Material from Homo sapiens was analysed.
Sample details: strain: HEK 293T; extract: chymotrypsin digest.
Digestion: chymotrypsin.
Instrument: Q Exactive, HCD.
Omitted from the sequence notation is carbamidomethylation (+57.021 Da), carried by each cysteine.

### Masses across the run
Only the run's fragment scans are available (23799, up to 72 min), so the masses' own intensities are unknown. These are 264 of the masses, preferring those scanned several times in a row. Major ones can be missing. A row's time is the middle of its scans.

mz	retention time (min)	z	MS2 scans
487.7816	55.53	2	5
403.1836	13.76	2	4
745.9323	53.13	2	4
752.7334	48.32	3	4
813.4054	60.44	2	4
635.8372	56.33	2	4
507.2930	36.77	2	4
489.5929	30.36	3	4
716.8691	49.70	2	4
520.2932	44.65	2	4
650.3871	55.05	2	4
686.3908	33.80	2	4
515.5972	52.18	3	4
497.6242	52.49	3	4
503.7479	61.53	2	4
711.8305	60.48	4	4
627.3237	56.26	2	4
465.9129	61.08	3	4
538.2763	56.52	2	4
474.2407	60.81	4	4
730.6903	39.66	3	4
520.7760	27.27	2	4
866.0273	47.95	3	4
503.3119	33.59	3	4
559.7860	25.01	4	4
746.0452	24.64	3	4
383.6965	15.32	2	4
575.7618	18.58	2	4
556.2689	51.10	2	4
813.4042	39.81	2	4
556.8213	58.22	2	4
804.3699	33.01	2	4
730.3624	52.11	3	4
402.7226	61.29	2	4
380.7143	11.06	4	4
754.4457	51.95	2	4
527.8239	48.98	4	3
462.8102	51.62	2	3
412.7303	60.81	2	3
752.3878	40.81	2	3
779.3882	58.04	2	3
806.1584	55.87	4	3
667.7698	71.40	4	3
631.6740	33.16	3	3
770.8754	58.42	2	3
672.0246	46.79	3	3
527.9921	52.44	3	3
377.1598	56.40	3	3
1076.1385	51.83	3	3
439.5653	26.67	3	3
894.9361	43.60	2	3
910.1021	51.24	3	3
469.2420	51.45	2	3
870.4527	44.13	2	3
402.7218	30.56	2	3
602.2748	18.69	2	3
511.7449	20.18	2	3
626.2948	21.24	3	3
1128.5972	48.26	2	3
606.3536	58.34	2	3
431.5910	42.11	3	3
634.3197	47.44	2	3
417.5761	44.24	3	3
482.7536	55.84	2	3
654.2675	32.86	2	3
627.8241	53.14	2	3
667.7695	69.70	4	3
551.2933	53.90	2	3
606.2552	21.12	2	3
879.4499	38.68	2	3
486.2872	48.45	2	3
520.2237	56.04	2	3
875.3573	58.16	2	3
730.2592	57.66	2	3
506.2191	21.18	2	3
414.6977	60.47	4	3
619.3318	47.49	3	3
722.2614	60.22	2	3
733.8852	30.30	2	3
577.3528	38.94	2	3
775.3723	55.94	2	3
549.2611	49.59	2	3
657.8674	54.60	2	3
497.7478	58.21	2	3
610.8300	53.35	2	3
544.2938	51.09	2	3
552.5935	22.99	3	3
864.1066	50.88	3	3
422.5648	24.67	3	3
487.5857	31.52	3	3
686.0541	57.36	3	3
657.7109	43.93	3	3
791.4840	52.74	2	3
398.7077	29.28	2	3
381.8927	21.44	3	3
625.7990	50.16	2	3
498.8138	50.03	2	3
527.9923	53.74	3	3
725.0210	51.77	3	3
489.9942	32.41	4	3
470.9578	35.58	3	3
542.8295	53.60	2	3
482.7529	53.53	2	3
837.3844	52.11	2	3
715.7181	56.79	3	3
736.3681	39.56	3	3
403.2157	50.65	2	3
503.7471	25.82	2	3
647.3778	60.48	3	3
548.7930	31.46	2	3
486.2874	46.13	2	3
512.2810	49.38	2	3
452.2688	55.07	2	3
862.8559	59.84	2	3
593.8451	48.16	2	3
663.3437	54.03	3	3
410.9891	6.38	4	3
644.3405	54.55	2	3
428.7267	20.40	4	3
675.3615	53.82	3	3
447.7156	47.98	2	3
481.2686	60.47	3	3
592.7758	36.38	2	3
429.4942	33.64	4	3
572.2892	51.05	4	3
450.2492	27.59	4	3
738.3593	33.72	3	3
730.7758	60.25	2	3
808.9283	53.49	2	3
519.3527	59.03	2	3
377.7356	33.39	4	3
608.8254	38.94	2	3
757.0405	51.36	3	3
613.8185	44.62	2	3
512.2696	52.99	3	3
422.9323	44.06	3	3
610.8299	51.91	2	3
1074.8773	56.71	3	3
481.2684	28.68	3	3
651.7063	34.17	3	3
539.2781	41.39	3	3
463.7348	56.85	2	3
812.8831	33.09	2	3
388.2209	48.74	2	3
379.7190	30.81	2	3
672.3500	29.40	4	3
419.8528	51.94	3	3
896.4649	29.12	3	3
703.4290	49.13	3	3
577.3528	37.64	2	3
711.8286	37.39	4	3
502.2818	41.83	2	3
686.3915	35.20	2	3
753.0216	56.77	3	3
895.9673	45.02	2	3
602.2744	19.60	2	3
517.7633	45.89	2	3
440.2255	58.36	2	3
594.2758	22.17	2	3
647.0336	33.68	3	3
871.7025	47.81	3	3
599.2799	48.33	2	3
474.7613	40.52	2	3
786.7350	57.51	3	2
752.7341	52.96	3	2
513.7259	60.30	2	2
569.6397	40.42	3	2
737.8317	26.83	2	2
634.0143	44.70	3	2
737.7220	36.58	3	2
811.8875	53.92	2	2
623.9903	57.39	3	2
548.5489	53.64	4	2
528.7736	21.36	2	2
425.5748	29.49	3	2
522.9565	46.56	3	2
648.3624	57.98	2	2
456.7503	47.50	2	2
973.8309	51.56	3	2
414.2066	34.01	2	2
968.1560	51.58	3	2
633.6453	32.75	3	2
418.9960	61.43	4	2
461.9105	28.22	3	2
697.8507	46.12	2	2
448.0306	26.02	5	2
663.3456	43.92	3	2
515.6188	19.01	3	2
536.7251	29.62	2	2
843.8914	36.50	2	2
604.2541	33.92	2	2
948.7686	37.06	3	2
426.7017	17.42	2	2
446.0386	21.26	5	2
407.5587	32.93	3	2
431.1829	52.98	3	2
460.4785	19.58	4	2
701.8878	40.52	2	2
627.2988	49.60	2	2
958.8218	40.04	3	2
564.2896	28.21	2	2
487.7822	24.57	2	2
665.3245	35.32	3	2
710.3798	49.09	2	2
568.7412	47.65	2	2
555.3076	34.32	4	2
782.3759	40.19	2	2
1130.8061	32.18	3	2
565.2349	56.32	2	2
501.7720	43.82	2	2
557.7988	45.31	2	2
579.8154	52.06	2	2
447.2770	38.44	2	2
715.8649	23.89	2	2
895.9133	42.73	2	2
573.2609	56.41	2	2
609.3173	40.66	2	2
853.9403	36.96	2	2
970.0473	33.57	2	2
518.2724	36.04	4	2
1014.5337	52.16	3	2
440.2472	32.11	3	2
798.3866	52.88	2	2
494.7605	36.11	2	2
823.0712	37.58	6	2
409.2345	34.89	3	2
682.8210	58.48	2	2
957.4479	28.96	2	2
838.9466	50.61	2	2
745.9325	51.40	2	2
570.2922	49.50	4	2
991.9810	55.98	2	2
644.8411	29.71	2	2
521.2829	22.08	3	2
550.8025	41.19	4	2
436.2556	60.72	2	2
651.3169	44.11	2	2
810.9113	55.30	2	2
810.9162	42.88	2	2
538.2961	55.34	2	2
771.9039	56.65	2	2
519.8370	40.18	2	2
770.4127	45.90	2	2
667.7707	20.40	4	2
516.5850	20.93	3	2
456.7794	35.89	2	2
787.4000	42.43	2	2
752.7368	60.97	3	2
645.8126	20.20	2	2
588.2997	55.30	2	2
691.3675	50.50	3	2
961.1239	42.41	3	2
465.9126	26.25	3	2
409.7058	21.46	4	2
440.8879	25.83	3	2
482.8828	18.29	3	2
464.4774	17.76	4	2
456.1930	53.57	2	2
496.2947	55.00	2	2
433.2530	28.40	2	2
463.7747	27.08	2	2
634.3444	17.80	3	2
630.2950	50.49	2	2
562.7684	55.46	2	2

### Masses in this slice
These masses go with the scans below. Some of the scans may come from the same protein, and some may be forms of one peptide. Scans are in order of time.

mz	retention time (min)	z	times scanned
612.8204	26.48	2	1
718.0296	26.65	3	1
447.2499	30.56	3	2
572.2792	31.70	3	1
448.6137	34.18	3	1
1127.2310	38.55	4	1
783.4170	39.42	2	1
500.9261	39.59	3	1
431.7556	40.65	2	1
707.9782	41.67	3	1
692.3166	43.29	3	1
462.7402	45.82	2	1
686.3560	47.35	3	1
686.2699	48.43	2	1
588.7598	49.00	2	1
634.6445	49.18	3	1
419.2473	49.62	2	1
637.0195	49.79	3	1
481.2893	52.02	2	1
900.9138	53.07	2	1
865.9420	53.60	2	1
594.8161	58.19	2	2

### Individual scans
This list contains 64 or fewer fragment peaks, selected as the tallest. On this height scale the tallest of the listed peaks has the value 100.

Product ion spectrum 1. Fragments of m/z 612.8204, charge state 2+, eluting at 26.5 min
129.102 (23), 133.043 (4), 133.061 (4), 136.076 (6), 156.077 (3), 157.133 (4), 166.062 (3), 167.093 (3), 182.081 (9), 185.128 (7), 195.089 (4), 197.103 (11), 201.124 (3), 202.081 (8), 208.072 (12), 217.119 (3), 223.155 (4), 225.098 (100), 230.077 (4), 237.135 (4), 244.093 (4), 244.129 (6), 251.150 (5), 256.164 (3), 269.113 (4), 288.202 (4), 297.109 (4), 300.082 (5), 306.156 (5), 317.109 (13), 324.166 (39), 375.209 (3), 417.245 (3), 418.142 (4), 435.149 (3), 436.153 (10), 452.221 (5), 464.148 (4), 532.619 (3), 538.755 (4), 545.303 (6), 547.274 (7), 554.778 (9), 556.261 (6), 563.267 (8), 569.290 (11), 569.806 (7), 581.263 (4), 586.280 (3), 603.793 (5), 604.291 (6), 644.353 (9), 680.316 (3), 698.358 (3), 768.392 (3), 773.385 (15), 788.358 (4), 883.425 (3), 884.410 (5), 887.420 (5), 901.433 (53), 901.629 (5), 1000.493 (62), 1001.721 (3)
What each peak is: {"288.20": "y2", "417.25": "y3", "545.30": "y4", "225.10": "b2", "324.17": "b3", "452.22": "b4", "581.26": "b5", "547.27": "b9(2+)", "306.16": "b3-18", "538.76": "b9-17(2+)", "197.10": "a2"}
Best candidate: SHVQEVQERL
ID confidence: very strong
Source protein: Ubiquitin carboxyl-terminal hydrolase 9X (USP9X, Q93008) (or a close relative)

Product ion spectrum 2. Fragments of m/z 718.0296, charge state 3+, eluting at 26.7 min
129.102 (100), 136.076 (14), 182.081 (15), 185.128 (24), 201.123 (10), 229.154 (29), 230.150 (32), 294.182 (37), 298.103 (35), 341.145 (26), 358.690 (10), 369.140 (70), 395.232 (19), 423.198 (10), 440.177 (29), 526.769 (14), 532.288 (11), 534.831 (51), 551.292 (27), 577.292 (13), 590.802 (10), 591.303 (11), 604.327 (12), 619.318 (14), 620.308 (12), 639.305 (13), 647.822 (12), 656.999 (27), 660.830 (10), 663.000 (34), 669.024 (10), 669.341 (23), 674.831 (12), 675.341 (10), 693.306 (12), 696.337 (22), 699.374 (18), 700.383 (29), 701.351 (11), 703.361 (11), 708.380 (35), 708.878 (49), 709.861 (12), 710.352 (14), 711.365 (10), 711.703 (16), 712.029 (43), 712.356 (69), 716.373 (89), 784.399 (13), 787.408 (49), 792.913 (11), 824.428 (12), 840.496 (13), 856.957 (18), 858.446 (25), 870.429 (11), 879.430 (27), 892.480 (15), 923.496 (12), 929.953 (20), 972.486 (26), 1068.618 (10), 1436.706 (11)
What each peak is: {"294.18": "y2", "395.23": "y3", "532.29": "y4", "619.32": "y5", "716.37": "y6", "358.69": "y6(2+)", "787.41": "y7", "858.45": "y8", "972.49": "y9", "792.91": "y14(2+)", "856.96": "y15(2+)", "892.48": "y16(2+)", "298.10": "b3", "369.14": "b4", "440.18": "b5", "696.34": "b7", "824.43": "b8", "923.50": "b9", "526.77": "b10(2+)", "590.80": "b11(2+)", "647.82": "b12(2+)", "1436.71": "b14", "879.43": "b17(2+)", "929.95": "b18(2+)", "784.40": "y14-17(2+)", "639.31": "b12-17(2+)", "674.83": "b13-17(2+)", "709.86": "b14-18(2+)", "710.35": "b14-17(2+)", "870.43": "b17-18(2+)", "341.15": "a4", "712.03": "parent-18(3+)", "712.36": "parent-17(3+)", "230.15": "internal TK", "423.20": "internal PSHT", "551.29": "internal PSHTK", "591.30": "b11(2+)+i"}
Best candidate: (pyro)-QDAAAKQKVEQNAAPSHTKF
ID confidence: very strong
Source protein: Small ribosomal subunit protein uS11m (MRPS11, P82912)

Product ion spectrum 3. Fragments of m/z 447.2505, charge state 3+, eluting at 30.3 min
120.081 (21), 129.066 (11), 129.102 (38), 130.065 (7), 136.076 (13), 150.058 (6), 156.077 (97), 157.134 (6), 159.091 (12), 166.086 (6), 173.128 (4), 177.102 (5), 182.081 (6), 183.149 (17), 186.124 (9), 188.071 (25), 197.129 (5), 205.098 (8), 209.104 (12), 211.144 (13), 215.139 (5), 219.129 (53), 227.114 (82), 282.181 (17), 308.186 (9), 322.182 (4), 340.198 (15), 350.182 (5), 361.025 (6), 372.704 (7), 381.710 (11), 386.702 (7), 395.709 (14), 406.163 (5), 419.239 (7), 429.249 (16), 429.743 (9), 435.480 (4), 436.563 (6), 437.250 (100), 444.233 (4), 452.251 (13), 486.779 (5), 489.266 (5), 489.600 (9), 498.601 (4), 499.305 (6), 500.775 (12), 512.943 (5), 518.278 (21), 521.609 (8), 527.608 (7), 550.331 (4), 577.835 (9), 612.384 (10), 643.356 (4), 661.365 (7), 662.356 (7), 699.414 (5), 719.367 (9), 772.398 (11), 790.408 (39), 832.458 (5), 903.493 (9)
What each peak is: {"156.08": "y1", "227.11": "y2", "340.20": "y3", "437.25": "y4", "219.13": "y4(2+)", "550.33": "y5", "129.07": "b2", "661.37": "b6", "790.41": "b7", "395.71": "b7(2+)", "903.49": "b8", "452.25": "b8(2+)", "500.78": "b9(2+)", "209.10": "y2-18", "419.24": "y4-18", "120.08": "b3-18(2+)", "643.36": "b6-18", "322.18": "b6-18(2+)", "772.40": "b7-18", "386.70": "b7-18(2+)", "183.15": "internal IP-28", "186.12": "internal GK", "211.14": "internal IP", "282.18": "internal PIA", "406.16": "internal FEE"}
Best candidate: AGKKFEEIPIAH
ID confidence: very strong
Source protein: Small ribosomal subunit protein uS11m (MRPS11, P82912)

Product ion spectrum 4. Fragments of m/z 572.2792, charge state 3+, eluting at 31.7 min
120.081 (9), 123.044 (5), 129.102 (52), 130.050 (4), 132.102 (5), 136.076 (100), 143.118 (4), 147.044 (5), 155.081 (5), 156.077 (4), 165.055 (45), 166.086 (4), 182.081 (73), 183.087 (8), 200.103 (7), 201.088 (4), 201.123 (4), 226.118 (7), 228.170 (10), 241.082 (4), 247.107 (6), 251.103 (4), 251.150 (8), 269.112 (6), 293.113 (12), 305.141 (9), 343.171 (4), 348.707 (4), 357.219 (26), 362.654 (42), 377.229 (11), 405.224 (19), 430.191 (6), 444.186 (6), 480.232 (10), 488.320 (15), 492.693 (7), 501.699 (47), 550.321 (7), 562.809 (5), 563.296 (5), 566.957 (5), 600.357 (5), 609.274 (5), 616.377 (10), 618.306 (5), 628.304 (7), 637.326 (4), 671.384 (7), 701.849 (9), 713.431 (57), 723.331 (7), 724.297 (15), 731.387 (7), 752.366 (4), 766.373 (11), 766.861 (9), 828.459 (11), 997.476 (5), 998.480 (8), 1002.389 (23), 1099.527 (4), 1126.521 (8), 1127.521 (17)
What each peak is: {"132.10": "y1", "488.32": "y4", "616.38": "y5", "713.43": "y6", "357.22": "y6(2+)", "828.46": "y7", "343.17": "b3", "480.23": "b4", "609.27": "b5", "305.14": "b5(2+)", "724.30": "b6", "362.65": "b6(2+)", "444.19": "b7(2+)", "1002.39": "b8", "501.70": "b8(2+)", "348.71": "y6-17(2+)", "492.69": "b8-18(2+)", "201.12": "internal TV", "226.12": "internal PQ", "136.08": "imm Y"}
Best candidate: ARDHEDYDPQTVRL
ID confidence: very strong
Source protein: Ubiquitin carboxyl-terminal hydrolase 9X (USP9X, Q93008)

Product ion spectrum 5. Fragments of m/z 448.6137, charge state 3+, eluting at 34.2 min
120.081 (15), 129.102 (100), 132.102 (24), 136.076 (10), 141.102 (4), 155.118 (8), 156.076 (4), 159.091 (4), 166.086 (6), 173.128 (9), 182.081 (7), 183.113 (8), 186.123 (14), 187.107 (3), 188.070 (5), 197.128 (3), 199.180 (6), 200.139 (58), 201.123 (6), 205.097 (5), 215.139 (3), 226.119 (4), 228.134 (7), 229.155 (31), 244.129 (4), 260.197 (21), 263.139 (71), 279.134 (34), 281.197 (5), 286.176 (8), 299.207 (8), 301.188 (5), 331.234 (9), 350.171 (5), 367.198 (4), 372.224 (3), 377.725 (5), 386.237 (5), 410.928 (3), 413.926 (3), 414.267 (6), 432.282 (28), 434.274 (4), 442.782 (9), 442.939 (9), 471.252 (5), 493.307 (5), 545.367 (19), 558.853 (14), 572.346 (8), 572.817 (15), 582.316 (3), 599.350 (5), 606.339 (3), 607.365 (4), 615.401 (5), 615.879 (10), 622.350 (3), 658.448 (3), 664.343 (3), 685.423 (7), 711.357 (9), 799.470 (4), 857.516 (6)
What each peak is: {"132.10": "y1", "260.20": "y2", "331.23": "y3", "432.28": "y4", "545.37": "y5", "658.45": "y6", "558.85": "y10(2+)", "615.40": "y11(2+)", "228.13": "b2", "471.25": "b4", "599.35": "b5", "799.47": "b7", "414.27": "y4-18", "200.14": "a2", "442.94": "parent-17(3+)", "286.18": "internal ITA", "301.19": "internal TAK", "372.22": "internal KDK"}
Best candidate: NLKDKSLITAKL
ID confidence: very strong
Source protein: Ubiquitin carboxyl-terminal hydrolase 9X (USP9X, Q93008) (or a close relative)

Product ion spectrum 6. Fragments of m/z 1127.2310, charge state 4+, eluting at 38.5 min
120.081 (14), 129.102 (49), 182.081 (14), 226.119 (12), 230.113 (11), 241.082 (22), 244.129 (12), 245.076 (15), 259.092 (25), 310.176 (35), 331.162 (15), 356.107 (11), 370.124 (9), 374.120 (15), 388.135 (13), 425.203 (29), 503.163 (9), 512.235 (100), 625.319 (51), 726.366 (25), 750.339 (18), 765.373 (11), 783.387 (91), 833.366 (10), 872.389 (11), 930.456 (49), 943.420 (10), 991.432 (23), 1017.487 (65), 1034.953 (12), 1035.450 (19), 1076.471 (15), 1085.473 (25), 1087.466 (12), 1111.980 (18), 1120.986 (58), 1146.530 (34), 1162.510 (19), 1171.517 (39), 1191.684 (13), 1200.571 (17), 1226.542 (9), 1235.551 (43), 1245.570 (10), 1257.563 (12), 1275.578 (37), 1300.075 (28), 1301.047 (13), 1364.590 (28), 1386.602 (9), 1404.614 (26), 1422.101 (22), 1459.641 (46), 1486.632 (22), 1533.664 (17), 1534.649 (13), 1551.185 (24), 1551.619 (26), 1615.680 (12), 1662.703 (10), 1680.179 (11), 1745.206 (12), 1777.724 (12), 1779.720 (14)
What each peak is: {"182.08": "y1", "872.39": "y8", "1035.45": "y9", "1245.57": "y11", "833.37": "b7", "1300.08": "y24-18(2+)", "1422.10": "y26-17(2+)"}
Best candidate: AKACELCPEEEPDDQDAPDEHESPPPEDAPLYPHSPGSQY picked at isotope +2
ID confidence: weak
Source protein: Ubiquitin carboxyl-terminal hydrolase 9X (USP9X, Q93008), if the peptide is right

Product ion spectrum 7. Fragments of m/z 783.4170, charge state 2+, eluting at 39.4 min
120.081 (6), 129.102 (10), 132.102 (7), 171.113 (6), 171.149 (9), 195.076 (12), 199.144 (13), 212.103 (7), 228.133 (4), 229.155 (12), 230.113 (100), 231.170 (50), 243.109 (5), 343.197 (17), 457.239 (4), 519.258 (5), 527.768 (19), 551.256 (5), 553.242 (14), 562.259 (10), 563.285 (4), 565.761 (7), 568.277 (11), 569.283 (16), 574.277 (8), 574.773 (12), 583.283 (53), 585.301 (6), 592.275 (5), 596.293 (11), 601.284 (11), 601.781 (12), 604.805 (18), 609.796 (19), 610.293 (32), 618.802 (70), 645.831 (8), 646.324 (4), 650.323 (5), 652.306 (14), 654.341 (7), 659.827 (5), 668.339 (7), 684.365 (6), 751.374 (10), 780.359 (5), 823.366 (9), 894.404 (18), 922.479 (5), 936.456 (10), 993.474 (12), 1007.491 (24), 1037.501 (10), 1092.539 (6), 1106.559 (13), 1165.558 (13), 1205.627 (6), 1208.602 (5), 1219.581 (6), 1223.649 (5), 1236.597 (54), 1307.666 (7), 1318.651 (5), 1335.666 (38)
What each peak is: {"132.10": "y1", "231.17": "y2", "230.11": "b2", "343.20": "b3", "457.24": "b4", "585.30": "b5", "684.37": "b6", "922.48": "b8", "1037.50": "b9", "519.26": "b9(2+)", "1165.56": "b10", "583.28": "b10(2+)", "1236.60": "b11", "618.80": "b11(2+)", "1335.67": "b12", "668.34": "b12(2+)", "1205.63": "y11-18", "212.10": "b2-18", "568.28": "b5-17", "574.28": "b10-18(2+)", "574.77": "b10-17(2+)", "1219.58": "b11-17", "609.80": "b11-18(2+)", "610.29": "b11-17(2+)", "659.83": "b12-17(2+)", "1208.60": "a11", "1307.67": "a12", "171.11": "internal AV", "171.15": "internal VV-28", "199.14": "internal VV", "228.13": "internal IN", "243.11": "internal NQ"}
Best candidate: TQINQVTHDQAVVL
ID confidence: very strong
Source protein: Ubiquitin carboxyl-terminal hydrolase 9X (USP9X, Q93008) (or a close relative)

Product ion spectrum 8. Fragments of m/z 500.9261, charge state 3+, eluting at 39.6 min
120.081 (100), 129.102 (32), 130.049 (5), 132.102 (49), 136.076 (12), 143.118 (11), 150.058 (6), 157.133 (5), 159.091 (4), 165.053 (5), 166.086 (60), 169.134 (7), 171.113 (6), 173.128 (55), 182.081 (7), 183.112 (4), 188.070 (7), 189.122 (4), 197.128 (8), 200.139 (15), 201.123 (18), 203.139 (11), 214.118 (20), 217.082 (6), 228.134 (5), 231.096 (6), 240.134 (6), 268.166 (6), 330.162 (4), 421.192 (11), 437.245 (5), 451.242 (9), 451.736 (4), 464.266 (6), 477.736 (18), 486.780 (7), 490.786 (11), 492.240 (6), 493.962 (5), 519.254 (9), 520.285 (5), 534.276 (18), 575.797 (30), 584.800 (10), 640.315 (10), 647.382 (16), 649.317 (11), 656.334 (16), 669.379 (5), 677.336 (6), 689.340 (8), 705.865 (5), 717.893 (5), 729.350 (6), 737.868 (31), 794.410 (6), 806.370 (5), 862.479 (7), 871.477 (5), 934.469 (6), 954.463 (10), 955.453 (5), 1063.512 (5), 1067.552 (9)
What each peak is: {"132.10": "y1", "203.14": "y2", "421.19": "b7(2+)", "954.46": "b8", "477.74": "b8(2+)", "1067.55": "b9", "534.28": "b9(2+)", "584.80": "b10(2+)", "649.32": "b11(2+)", "871.48": "y8-18", "575.80": "b10-18(2+)", "640.32": "b11-18(2+)"}
Best candidate: STEHRTELLTEAL picked at isotope +1
ID confidence: strong
Source protein: DnaJ homolog subfamily C member 13 (DNAJC13, O75165)

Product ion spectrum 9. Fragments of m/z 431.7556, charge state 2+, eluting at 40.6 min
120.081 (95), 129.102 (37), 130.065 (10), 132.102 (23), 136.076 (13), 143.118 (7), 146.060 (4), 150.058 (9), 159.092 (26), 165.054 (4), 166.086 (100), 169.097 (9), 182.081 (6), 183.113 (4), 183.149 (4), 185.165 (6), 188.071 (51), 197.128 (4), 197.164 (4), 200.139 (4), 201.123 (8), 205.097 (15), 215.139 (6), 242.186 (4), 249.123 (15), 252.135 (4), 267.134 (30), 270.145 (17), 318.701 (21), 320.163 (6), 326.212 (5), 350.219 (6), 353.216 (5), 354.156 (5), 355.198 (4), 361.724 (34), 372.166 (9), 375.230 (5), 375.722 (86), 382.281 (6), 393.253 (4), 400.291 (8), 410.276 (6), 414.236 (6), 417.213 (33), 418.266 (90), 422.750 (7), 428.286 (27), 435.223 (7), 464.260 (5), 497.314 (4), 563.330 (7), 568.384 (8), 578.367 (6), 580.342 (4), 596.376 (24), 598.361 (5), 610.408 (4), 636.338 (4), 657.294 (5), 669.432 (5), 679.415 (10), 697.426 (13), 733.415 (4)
What each peak is: {"166.09": "y1", "267.13": "y2", "435.22": "y4", "242.19": "b2", "428.29": "b4", "596.38": "b6", "697.43": "b7", "249.12": "y2-18", "320.16": "y3-18", "417.21": "y4-18", "410.28": "b4-18", "578.37": "b6-18", "679.42": "b7-18", "400.29": "a4", "568.38": "a6", "669.43": "a7", "422.75": "parent-18(2+)", "252.14": "internal PAT-18", "270.15": "internal PAT", "355.20": "internal SVPA", "120.08": "imm F"}
Best candidate: KLSVPATF
ID confidence: strong
Source protein: Ubiquitin carboxyl-terminal hydrolase 9X (USP9X, Q93008)

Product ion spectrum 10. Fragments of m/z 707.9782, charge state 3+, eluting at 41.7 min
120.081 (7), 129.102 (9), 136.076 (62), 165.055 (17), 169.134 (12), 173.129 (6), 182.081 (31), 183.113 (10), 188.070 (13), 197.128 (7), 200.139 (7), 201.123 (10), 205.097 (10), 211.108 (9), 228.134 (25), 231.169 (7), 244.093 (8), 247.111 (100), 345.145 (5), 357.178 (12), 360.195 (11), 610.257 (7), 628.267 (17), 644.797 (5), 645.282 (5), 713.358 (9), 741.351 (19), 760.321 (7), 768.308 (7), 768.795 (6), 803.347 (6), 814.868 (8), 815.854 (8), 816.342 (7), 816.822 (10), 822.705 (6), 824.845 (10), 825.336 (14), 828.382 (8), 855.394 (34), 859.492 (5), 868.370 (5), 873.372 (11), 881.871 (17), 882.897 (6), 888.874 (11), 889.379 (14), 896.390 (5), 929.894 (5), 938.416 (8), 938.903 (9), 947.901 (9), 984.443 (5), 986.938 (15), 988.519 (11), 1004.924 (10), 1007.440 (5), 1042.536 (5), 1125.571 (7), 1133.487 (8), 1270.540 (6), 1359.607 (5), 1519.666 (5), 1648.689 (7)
What each peak is: {"247.11": "y2", "360.20": "y3", "988.52": "y8", "1125.57": "y9", "947.90": "y15(2+)", "1004.92": "y16(2+)", "228.13": "b2", "357.18": "b3", "825.34": "b13(2+)", "881.87": "b14(2+)", "938.42": "b15(2+)", "986.94": "b16(2+)", "938.90": "y15-18(2+)", "211.11": "b2-17", "816.82": "b13-17(2+)", "929.89": "b15-17(2+)", "200.14": "a2", "244.09": "internal NE", "136.08": "imm Y"}
Best candidate: INECDSDYHEERTILPM
ID confidence: very strong
Source protein: Ubiquitin carboxyl-terminal hydrolase 9X (USP9X, Q93008)

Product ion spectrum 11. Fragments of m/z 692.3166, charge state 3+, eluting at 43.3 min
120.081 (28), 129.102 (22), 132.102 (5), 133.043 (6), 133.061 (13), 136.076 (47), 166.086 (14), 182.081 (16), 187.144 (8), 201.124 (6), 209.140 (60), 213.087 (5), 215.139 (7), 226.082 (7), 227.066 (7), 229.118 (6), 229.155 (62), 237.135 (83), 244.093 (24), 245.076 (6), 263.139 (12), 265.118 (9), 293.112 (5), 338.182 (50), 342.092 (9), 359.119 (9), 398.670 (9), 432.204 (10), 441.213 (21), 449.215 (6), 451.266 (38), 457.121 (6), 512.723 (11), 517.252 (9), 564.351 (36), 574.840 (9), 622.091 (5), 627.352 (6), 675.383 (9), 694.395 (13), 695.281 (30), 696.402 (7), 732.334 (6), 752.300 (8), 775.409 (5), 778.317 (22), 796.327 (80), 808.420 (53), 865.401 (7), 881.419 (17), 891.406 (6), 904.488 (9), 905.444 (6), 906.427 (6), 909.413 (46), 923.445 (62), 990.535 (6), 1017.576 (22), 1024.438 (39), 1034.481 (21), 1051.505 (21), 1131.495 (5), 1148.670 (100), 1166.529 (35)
What each peak is: {"182.08": "y1", "338.18": "y2", "451.27": "y3", "564.35": "y4", "808.42": "y6", "923.45": "y7", "1051.51": "y8", "1166.53": "y9", "293.11": "b2", "449.22": "b3", "695.28": "b5", "796.33": "b6", "398.67": "b6(2+)", "909.41": "b7", "1024.44": "b8", "512.72": "b8(2+)", "675.38": "y5-18", "906.43": "y7-17", "1034.48": "y8-17", "517.25": "y8-18(2+)", "778.32": "b6-18", "891.41": "b7-18", "265.12": "a2", "881.42": "a7", "187.14": "internal TI-28", "201.12": "internal ID-28", "215.14": "internal TI", "227.07": "internal DE-18", "229.12": "internal ID", "244.09": "internal DQ", "245.08": "internal DE", "359.12": "internal DQD", "136.08": "imm Y"}
Best candidate: YERMDTIDQDDELIRY
ID confidence: very strong
Source protein: Ubiquitin carboxyl-terminal hydrolase 9X (USP9X, Q93008)

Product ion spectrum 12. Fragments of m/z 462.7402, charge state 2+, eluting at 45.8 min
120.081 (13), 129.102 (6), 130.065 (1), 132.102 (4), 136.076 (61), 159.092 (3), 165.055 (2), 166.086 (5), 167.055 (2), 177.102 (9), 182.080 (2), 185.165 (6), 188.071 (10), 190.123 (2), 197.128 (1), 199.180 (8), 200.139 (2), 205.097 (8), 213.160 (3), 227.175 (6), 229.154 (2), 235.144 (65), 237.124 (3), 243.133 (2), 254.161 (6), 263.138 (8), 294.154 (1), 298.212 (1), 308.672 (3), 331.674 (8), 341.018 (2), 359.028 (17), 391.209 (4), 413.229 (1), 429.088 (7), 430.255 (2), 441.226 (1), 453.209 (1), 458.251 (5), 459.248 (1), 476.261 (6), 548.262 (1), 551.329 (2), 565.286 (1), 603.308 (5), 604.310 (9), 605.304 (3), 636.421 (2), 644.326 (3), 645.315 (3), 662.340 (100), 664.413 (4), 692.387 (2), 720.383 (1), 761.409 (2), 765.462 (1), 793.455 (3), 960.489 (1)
What each peak is: {"205.10": "y1", "565.29": "y4", "662.34": "y5", "331.67": "y5(2+)", "761.41": "y6", "263.14": "b2", "720.38": "b6", "548.26": "y4-17", "645.32": "y5-17", "235.14": "a2", "692.39": "a6", "197.13": "internal VP", "254.16": "internal PR", "458.25": "internal PRGF", "120.08": "imm F", "136.08": "imm Y", "159.09": "imm W"}
Best candidate: YVPRGFW
ID confidence: very strong
Source protein: Ubiquitin carboxyl-terminal hydrolase 9X (USP9X, Q93008) (or a close relative)

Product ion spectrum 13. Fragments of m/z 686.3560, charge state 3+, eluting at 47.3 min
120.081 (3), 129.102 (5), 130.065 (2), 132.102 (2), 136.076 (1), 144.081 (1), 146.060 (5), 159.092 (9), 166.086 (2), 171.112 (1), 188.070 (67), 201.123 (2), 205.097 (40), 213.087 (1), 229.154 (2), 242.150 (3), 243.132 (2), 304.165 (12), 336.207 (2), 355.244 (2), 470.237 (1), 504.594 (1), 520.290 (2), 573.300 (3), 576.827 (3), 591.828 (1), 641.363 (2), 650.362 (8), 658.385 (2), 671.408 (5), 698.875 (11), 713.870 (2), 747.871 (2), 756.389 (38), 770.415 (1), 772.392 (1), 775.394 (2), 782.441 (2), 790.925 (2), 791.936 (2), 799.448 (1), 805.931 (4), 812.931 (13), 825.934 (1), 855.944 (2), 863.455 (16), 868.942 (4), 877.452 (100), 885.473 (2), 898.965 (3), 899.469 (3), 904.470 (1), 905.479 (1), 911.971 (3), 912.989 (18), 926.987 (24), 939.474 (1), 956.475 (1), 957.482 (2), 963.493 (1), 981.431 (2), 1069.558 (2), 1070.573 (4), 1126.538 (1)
What each peak is: {"205.10": "y1", "304.17": "y2", "355.24": "b3", "591.83": "b10(2+)", "641.36": "b11(2+)", "698.88": "b12(2+)", "756.39": "b13(2+)", "812.93": "b14(2+)", "877.45": "b15(2+)", "926.99": "b16(2+)", "747.87": "b13-17(2+)", "868.94": "b15-17(2+)", "243.13": "internal LE", "120.08": "imm F", "159.09": "imm W"}
Best candidate: VVRFPNQGRQVDDLEVW
ID confidence: very strong
Source protein: Ubiquitin carboxyl-terminal hydrolase 9X (USP9X, Q93008)

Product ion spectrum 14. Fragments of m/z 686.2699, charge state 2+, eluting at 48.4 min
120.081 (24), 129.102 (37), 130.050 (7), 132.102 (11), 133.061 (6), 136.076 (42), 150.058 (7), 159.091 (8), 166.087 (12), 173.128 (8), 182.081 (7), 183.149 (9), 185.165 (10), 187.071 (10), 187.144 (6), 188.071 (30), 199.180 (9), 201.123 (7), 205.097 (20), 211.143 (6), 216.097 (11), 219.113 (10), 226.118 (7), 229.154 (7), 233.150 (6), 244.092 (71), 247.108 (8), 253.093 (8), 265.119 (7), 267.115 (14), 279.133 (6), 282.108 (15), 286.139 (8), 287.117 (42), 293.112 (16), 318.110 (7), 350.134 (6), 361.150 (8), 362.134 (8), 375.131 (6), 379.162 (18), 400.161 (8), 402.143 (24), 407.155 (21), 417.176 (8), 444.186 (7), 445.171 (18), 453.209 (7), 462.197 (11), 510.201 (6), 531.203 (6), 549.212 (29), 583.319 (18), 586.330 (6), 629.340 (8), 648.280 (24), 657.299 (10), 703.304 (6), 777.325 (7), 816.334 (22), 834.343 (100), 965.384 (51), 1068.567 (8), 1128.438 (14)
What each peak is: {"150.06": "y1", "287.12": "y2", "402.14": "y3", "549.21": "y4", "648.28": "y5", "777.33": "y6", "834.34": "y7", "965.38": "y8", "1128.44": "y9", "244.09": "b3", "407.16": "b4", "531.20": "y4-18", "816.33": "y7-18", "216.10": "a3", "379.16": "a4", "187.07": "internal GE", "253.09": "internal DH", "265.12": "internal EY-28", "286.14": "internal GEV", "293.11": "internal EY", "318.11": "internal MGE", "350.13": "internal GEY", "400.16": "internal FDH", "417.18": "internal MGEV", "120.08": "imm F", "136.08": "imm Y"}
Best candidate: GGEYMGEVFDHM
ID confidence: very strong
Source protein: Ubiquitin carboxyl-terminal hydrolase 9X (USP9X, Q93008) (or a close relative)

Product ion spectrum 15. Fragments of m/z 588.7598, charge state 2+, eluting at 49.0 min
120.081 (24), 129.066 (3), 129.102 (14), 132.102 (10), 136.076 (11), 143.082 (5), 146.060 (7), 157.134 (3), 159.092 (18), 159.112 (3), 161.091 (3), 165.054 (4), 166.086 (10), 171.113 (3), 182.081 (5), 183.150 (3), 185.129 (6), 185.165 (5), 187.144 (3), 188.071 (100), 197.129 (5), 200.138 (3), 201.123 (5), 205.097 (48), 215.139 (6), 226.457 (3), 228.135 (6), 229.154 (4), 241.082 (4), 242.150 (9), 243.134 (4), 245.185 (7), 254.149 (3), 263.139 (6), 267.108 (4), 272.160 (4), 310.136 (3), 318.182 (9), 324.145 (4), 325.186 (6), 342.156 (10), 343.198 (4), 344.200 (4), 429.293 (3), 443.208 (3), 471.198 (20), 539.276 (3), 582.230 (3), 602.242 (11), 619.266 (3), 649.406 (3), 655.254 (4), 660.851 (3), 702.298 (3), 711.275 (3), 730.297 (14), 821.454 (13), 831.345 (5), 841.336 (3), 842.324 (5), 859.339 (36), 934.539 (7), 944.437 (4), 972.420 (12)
What each peak is: {"318.18": "y2", "205.10": "b2", "342.16": "b3", "471.20": "b4", "602.24": "b5", "730.30": "b6", "859.34": "b7", "972.42": "b8", "324.15": "b3-18", "841.34": "b7-18", "702.30": "a6", "831.35": "a7", "120.08": "imm F", "159.09": "imm W"}
Best candidate: GFHEMQELW
ID confidence: very strong
Source protein: DnaJ homolog subfamily C member 13 (DNAJC13, O75165)

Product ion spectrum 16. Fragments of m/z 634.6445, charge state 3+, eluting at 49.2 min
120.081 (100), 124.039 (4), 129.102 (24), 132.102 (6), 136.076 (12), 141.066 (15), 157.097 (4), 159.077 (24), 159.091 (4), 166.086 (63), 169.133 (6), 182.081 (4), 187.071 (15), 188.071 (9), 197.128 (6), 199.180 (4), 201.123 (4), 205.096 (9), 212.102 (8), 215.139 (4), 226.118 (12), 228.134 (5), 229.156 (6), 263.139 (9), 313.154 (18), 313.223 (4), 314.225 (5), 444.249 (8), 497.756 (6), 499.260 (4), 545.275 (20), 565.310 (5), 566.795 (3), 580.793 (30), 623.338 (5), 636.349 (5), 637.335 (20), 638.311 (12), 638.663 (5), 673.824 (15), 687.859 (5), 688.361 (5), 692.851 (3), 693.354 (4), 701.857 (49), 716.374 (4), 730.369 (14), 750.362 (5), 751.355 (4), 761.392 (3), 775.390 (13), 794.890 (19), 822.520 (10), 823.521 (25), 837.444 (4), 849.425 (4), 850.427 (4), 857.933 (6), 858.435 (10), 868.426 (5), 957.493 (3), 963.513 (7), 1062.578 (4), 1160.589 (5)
What each peak is: {"166.09": "y1", "313.15": "y2", "857.93": "y14(2+)", "187.07": "b2", "1160.59": "b10", "580.79": "b10(2+)", "638.31": "b11(2+)", "673.82": "b12(2+)", "730.37": "b13(2+)", "794.89": "b14(2+)", "868.43": "b15(2+)", "751.36": "y12-17(2+)", "849.43": "y14-17(2+)", "159.08": "a2", "169.13": "internal PV-28", "197.13": "internal PV", "228.13": "internal NL", "120.08": "imm F", "858.44": "y14(2+)+i"}
Best candidate: GEPVNLREQHDALEFF picked at isotope +1
ID confidence: strong
Source protein: Ubiquitin carboxyl-terminal hydrolase 9X (USP9X, Q93008) (or a close relative)

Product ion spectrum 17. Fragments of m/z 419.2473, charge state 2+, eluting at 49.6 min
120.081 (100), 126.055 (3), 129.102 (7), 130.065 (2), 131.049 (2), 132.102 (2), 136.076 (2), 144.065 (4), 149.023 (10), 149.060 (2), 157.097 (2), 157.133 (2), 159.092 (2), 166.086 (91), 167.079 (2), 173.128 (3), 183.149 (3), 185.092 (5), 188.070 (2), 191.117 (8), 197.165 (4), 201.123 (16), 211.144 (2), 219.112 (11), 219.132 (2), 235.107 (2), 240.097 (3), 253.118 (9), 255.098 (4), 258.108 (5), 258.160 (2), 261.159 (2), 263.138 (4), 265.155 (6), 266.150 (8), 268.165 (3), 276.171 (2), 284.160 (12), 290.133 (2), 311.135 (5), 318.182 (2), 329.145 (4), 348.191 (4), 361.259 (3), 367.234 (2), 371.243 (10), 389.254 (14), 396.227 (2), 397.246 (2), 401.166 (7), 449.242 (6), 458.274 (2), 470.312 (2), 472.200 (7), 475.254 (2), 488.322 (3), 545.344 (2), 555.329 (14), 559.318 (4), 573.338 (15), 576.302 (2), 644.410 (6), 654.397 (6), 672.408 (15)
What each peak is: {"166.09": "y1", "265.16": "y2", "449.24": "y4", "276.17": "b2", "389.25": "b3", "573.34": "b5", "672.41": "b6", "258.16": "b2-18", "371.24": "b3-18", "555.33": "b5-18", "654.40": "b6-18", "361.26": "a3", "545.34": "a5", "644.41": "a6", "157.10": "internal PS-28", "183.15": "internal LP-28", "185.09": "internal PS", "211.14": "internal LP", "261.16": "internal FL", "266.15": "internal PSV-18", "284.16": "internal PSV", "397.25": "internal LPSV", "120.08": "imm F"}
Best candidate: KFLPSVF
ID confidence: strong
Source protein: DnaJ homolog subfamily C member 13 (DNAJC13, O75165)

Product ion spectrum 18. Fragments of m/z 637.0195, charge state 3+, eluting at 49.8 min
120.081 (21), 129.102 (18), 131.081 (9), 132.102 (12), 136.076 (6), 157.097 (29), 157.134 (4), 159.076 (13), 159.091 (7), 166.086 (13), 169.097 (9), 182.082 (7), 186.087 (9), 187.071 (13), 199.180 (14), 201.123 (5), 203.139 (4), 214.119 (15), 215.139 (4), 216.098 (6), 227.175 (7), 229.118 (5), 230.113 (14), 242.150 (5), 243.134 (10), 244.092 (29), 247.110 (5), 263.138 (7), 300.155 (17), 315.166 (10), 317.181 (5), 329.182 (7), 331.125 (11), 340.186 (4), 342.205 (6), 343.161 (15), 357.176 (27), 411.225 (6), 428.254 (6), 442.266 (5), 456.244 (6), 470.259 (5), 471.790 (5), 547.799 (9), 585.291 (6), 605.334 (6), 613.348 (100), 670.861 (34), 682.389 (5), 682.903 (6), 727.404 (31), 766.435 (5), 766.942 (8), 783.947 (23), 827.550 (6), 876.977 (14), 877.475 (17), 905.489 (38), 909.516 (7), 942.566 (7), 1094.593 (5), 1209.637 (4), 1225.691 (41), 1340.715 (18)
What each peak is: {"132.10": "y1", "317.18": "y3", "827.55": "y7", "942.57": "y8", "471.79": "y8(2+)", "1225.69": "y11", "613.35": "y11(2+)", "1340.72": "y12", "670.86": "y12(2+)", "727.40": "y13(2+)", "783.95": "y14(2+)", "876.98": "y16(2+)", "905.49": "y17(2+)", "157.10": "b2", "214.12": "b3", "343.16": "b4", "456.24": "b5", "242.15": "y2-18", "243.13": "y2-17", "300.16": "y3-17", "129.10": "a2", "315.17": "a4", "428.25": "a5", "159.08": "internal GE-28", "169.10": "internal PA", "186.09": "internal GQ", "187.07": "internal GE", "199.18": "internal LI-28", "201.12": "internal ID-28", "227.18": "internal LI", "229.12": "internal ID", "244.09": "internal GGE", "342.21": "internal LID", "357.18": "internal GGEL", "877.48": "y16(2+)+i"}
Best candidate: VGGELIDPADDRKLIGQL
ID confidence: very strong
Source protein: Ubiquitin carboxyl-terminal hydrolase 9X (USP9X, Q93008)

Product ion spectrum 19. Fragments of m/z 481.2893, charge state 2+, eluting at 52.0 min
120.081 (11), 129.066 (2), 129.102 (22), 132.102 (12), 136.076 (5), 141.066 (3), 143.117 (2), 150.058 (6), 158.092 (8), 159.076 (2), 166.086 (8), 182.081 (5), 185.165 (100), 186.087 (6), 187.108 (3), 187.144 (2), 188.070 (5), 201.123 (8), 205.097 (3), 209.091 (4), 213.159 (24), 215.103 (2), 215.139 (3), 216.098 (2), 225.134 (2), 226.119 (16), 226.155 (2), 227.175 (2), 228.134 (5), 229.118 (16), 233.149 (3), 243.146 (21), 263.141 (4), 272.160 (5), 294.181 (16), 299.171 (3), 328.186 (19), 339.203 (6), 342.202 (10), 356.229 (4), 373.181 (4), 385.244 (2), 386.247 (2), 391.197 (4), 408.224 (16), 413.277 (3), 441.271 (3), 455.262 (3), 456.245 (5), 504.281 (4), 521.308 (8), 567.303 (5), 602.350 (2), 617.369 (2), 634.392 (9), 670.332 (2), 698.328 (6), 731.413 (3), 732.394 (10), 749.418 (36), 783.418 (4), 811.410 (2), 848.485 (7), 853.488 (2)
What each peak is: {"166.09": "y1", "294.18": "y2", "408.22": "y3", "521.31": "y4", "634.39": "y5", "749.42": "y6", "848.49": "y7", "213.16": "b2", "328.19": "b3", "441.27": "b4", "391.20": "y3-17", "504.28": "y4-17", "617.37": "y5-17", "731.41": "y6-18", "732.39": "y6-17", "185.17": "a2", "413.28": "a4", "187.11": "internal VD-28", "201.12": "internal DL-28", "215.10": "internal VD", "227.18": "internal LL", "228.13": "internal LN", "229.12": "internal DL", "243.15": "internal NK", "342.20": "internal DLL", "356.23": "internal LNK", "456.25": "internal DLLN", "120.08": "imm F"}
Best candidate: LVDLLNKF
ID confidence: moderate
Not ruled out: LVDLINKF (very weak)
Mass alone cannot separate the I and L versions.
Source protein: Ubiquitin carboxyl-terminal hydrolase 9X (USP9X, Q93008) (or a close relative)

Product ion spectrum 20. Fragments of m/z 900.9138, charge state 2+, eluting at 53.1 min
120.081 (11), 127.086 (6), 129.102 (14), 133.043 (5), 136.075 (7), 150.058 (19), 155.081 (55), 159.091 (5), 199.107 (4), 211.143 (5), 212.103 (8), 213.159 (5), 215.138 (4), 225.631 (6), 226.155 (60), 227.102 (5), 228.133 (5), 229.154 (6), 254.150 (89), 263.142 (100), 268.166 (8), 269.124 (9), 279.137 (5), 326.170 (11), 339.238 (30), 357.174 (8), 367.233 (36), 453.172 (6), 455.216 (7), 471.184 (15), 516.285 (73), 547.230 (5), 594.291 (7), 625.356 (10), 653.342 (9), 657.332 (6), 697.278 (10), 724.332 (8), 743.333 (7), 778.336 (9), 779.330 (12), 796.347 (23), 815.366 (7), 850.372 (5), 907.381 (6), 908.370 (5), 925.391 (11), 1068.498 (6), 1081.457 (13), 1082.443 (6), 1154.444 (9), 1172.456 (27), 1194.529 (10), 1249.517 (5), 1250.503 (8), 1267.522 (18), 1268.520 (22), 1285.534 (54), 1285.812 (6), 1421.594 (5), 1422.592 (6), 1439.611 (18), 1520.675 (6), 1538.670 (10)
What each peak is: {"150.06": "y1", "263.14": "y2", "516.29": "y5", "471.18": "b5", "697.28": "b7", "796.35": "b8", "925.39": "b9", "1172.46": "b11", "1285.53": "b12", "1439.61": "b14", "1538.67": "b15", "453.17": "b5-18", "778.34": "b8-18", "907.38": "b9-18", "908.37": "b9-17", "1154.44": "b11-18", "1267.52": "b12-18", "1268.52": "b12-17", "1421.59": "b14-18", "1422.59": "b14-17", "1520.68": "b15-18", "127.09": "internal GP-28", "155.08": "internal GP", "199.11": "internal PE-28", "211.14": "internal LP", "212.10": "internal PN", "213.16": "internal VI", "227.10": "internal PE", "254.15": "internal PGV", "268.17": "internal LPG", "269.12": "internal GPN", "326.17": "internal PEV", "367.23": "internal LPGV", "455.22": "internal PEVE", "133.04": "imm C(cam)"}
Best candidate: SDGPNPEVESCLPGVIM
ID confidence: very strong
Source protein: Ubiquitin carboxyl-terminal hydrolase 9X (USP9X, Q93008)

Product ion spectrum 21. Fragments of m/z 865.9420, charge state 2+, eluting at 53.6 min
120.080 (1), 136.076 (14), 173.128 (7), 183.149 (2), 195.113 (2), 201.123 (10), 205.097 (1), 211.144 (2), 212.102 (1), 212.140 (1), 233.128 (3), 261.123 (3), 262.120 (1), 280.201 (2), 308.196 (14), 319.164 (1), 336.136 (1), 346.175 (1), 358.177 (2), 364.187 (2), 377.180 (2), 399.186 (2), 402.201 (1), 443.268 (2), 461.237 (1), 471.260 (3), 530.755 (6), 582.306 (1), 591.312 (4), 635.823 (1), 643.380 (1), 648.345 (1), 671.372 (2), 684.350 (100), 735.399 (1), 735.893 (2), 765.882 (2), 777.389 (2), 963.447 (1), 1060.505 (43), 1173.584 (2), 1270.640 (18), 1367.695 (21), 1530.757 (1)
What each peak is: {"205.10": "y1", "648.35": "y5", "777.39": "y6", "963.45": "y8", "1060.51": "y9", "530.76": "y9(2+)", "1173.58": "y10", "1270.64": "y11", "635.82": "y11(2+)", "1367.70": "y12", "684.35": "y12(2+)", "1530.76": "y13", "765.88": "y13(2+)", "201.12": "b2", "364.19": "b3", "461.24": "b4", "671.37": "b6", "346.18": "b3-18", "173.13": "a2", "643.38": "a6", "183.15": "internal PI-28", "195.11": "internal PP", "211.14": "internal PI", "233.13": "internal YP-28", "261.12": "internal YP", "308.20": "internal PPI", "358.18": "internal YPP", "471.26": "internal IYPP", "591.31": "internal PPIPGE", "136.08": "imm Y"}
Best candidate: SIYPPIPGEESSLRW
ID confidence: very strong
Source protein: Small ribosomal subunit protein uS11m (MRPS11, P82912)

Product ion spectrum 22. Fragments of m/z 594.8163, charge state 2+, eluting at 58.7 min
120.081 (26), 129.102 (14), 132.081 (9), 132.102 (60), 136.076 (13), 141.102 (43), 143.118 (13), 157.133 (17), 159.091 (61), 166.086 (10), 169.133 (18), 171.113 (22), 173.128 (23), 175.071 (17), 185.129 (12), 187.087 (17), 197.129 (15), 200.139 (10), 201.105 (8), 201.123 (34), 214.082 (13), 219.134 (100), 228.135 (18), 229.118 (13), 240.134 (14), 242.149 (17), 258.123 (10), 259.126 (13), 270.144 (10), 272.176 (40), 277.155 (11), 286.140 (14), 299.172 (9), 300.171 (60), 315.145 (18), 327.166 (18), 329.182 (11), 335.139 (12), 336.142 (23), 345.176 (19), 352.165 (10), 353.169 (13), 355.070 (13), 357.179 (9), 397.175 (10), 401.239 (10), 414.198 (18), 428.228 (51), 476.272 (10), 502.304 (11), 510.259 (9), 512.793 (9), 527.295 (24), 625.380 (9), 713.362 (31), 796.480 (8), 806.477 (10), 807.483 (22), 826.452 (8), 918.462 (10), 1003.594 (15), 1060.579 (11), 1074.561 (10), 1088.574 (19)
What each peak is: {"132.10": "y1", "219.13": "y2", "476.27": "y5", "300.17": "b2", "428.23": "b3", "527.30": "b4", "713.36": "b6", "826.45": "b7", "201.12": "y2-18", "345.18": "y4-18", "272.18": "a2", "143.12": "internal VA-28", "171.11": "internal VA", "175.07": "internal SS", "200.14": "internal QV-28", "228.14": "internal QV", "229.12": "internal DL", "286.14": "internal VAD", "299.17": "internal QVA", "315.15": "internal WQ", "357.18": "internal ADLG", "414.20": "internal QVAD", "159.09": "imm W"}
Best candidate: LWQVADLGSSL
ID confidence: very strong
Source protein: Ubiquitin carboxyl-terminal hydrolase 9X (USP9X, Q93008)

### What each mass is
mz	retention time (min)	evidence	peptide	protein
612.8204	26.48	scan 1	SHVQEVQERL	USP9X (or a close relative)
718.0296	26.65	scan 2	(pyro)-QDAAAKQKVEQNAAPSHTKF	MRPS11
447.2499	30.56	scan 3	AGKKFEEIPIAH	MRPS11
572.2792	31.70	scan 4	ARDHEDYDPQTVRL	USP9X
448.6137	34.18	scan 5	NLKDKSLITAKL	USP9X (or a close relative)
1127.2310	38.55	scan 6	AKACELCPEEEPDDQDAPDEHESPPPEDAPLYPHSPGSQY picked at isotope +2 (uncertain)	USP9X, if the peptide is right
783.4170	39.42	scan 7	TQINQVTHDQAVVL	USP9X (or a close relative)
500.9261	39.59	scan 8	STEHRTELLTEAL picked at isotope +1	DNAJC13
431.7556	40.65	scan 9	KLSVPATF	USP9X
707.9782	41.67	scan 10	INECDSDYHEERTILPM	USP9X
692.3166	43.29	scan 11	YERMDTIDQDDELIRY	USP9X
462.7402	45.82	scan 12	YVPRGFW	USP9X (or a close relative)
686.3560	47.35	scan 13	VVRFPNQGRQVDDLEVW	USP9X
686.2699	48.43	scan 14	GGEYMGEVFDHM	USP9X (or a close relative)
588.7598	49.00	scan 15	GFHEMQELW	DNAJC13
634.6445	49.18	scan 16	GEPVNLREQHDALEFF picked at isotope +1	USP9X (or a close relative)
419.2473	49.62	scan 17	KFLPSVF	DNAJC13
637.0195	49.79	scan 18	VGGELIDPADDRKLIGQL	USP9X
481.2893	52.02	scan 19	LVDLLNKF (I or L uncertain)	USP9X (or a close relative)
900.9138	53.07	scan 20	SDGPNPEVESCLPGVIM	USP9X
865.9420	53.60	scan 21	SIYPPIPGEESSLRW	MRPS11
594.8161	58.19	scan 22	LWQVADLGSSL	USP9X

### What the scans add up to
- Scans 1, 4, 5, 7, 9, 10, 11, 12, 13, 14, 16, 18, 19, 20 and 22: 15 peptides of Ubiquitin carboxyl-terminal hydrolase 9X (USP9X, Q93008). These scans cover residues 221-228, 631-644, 649-658, 861-877, 889-905, 936-965, 995-1011, 1021-1031, 1185-1198, 1662-1668, 1675-1690, 1922-1933, 1953-1968 and 2198-2205 of its 2554 residues. 7 of the peptides could also come from a close relative. Scan 6 may belong here too.
- Scans 2, 3 and 21: 3 peptides of Small ribosomal subunit protein uS11m (MRPS11, P82912). These scans cover residues 41-87 of its 194 residues.
- Scans 8, 15 and 17: 3 peptides of DnaJ homolog subfamily C member 13 (DNAJC13, O75165). These scans cover residues 86-98, 990-998 and 1898-1904 of its 2243 residues.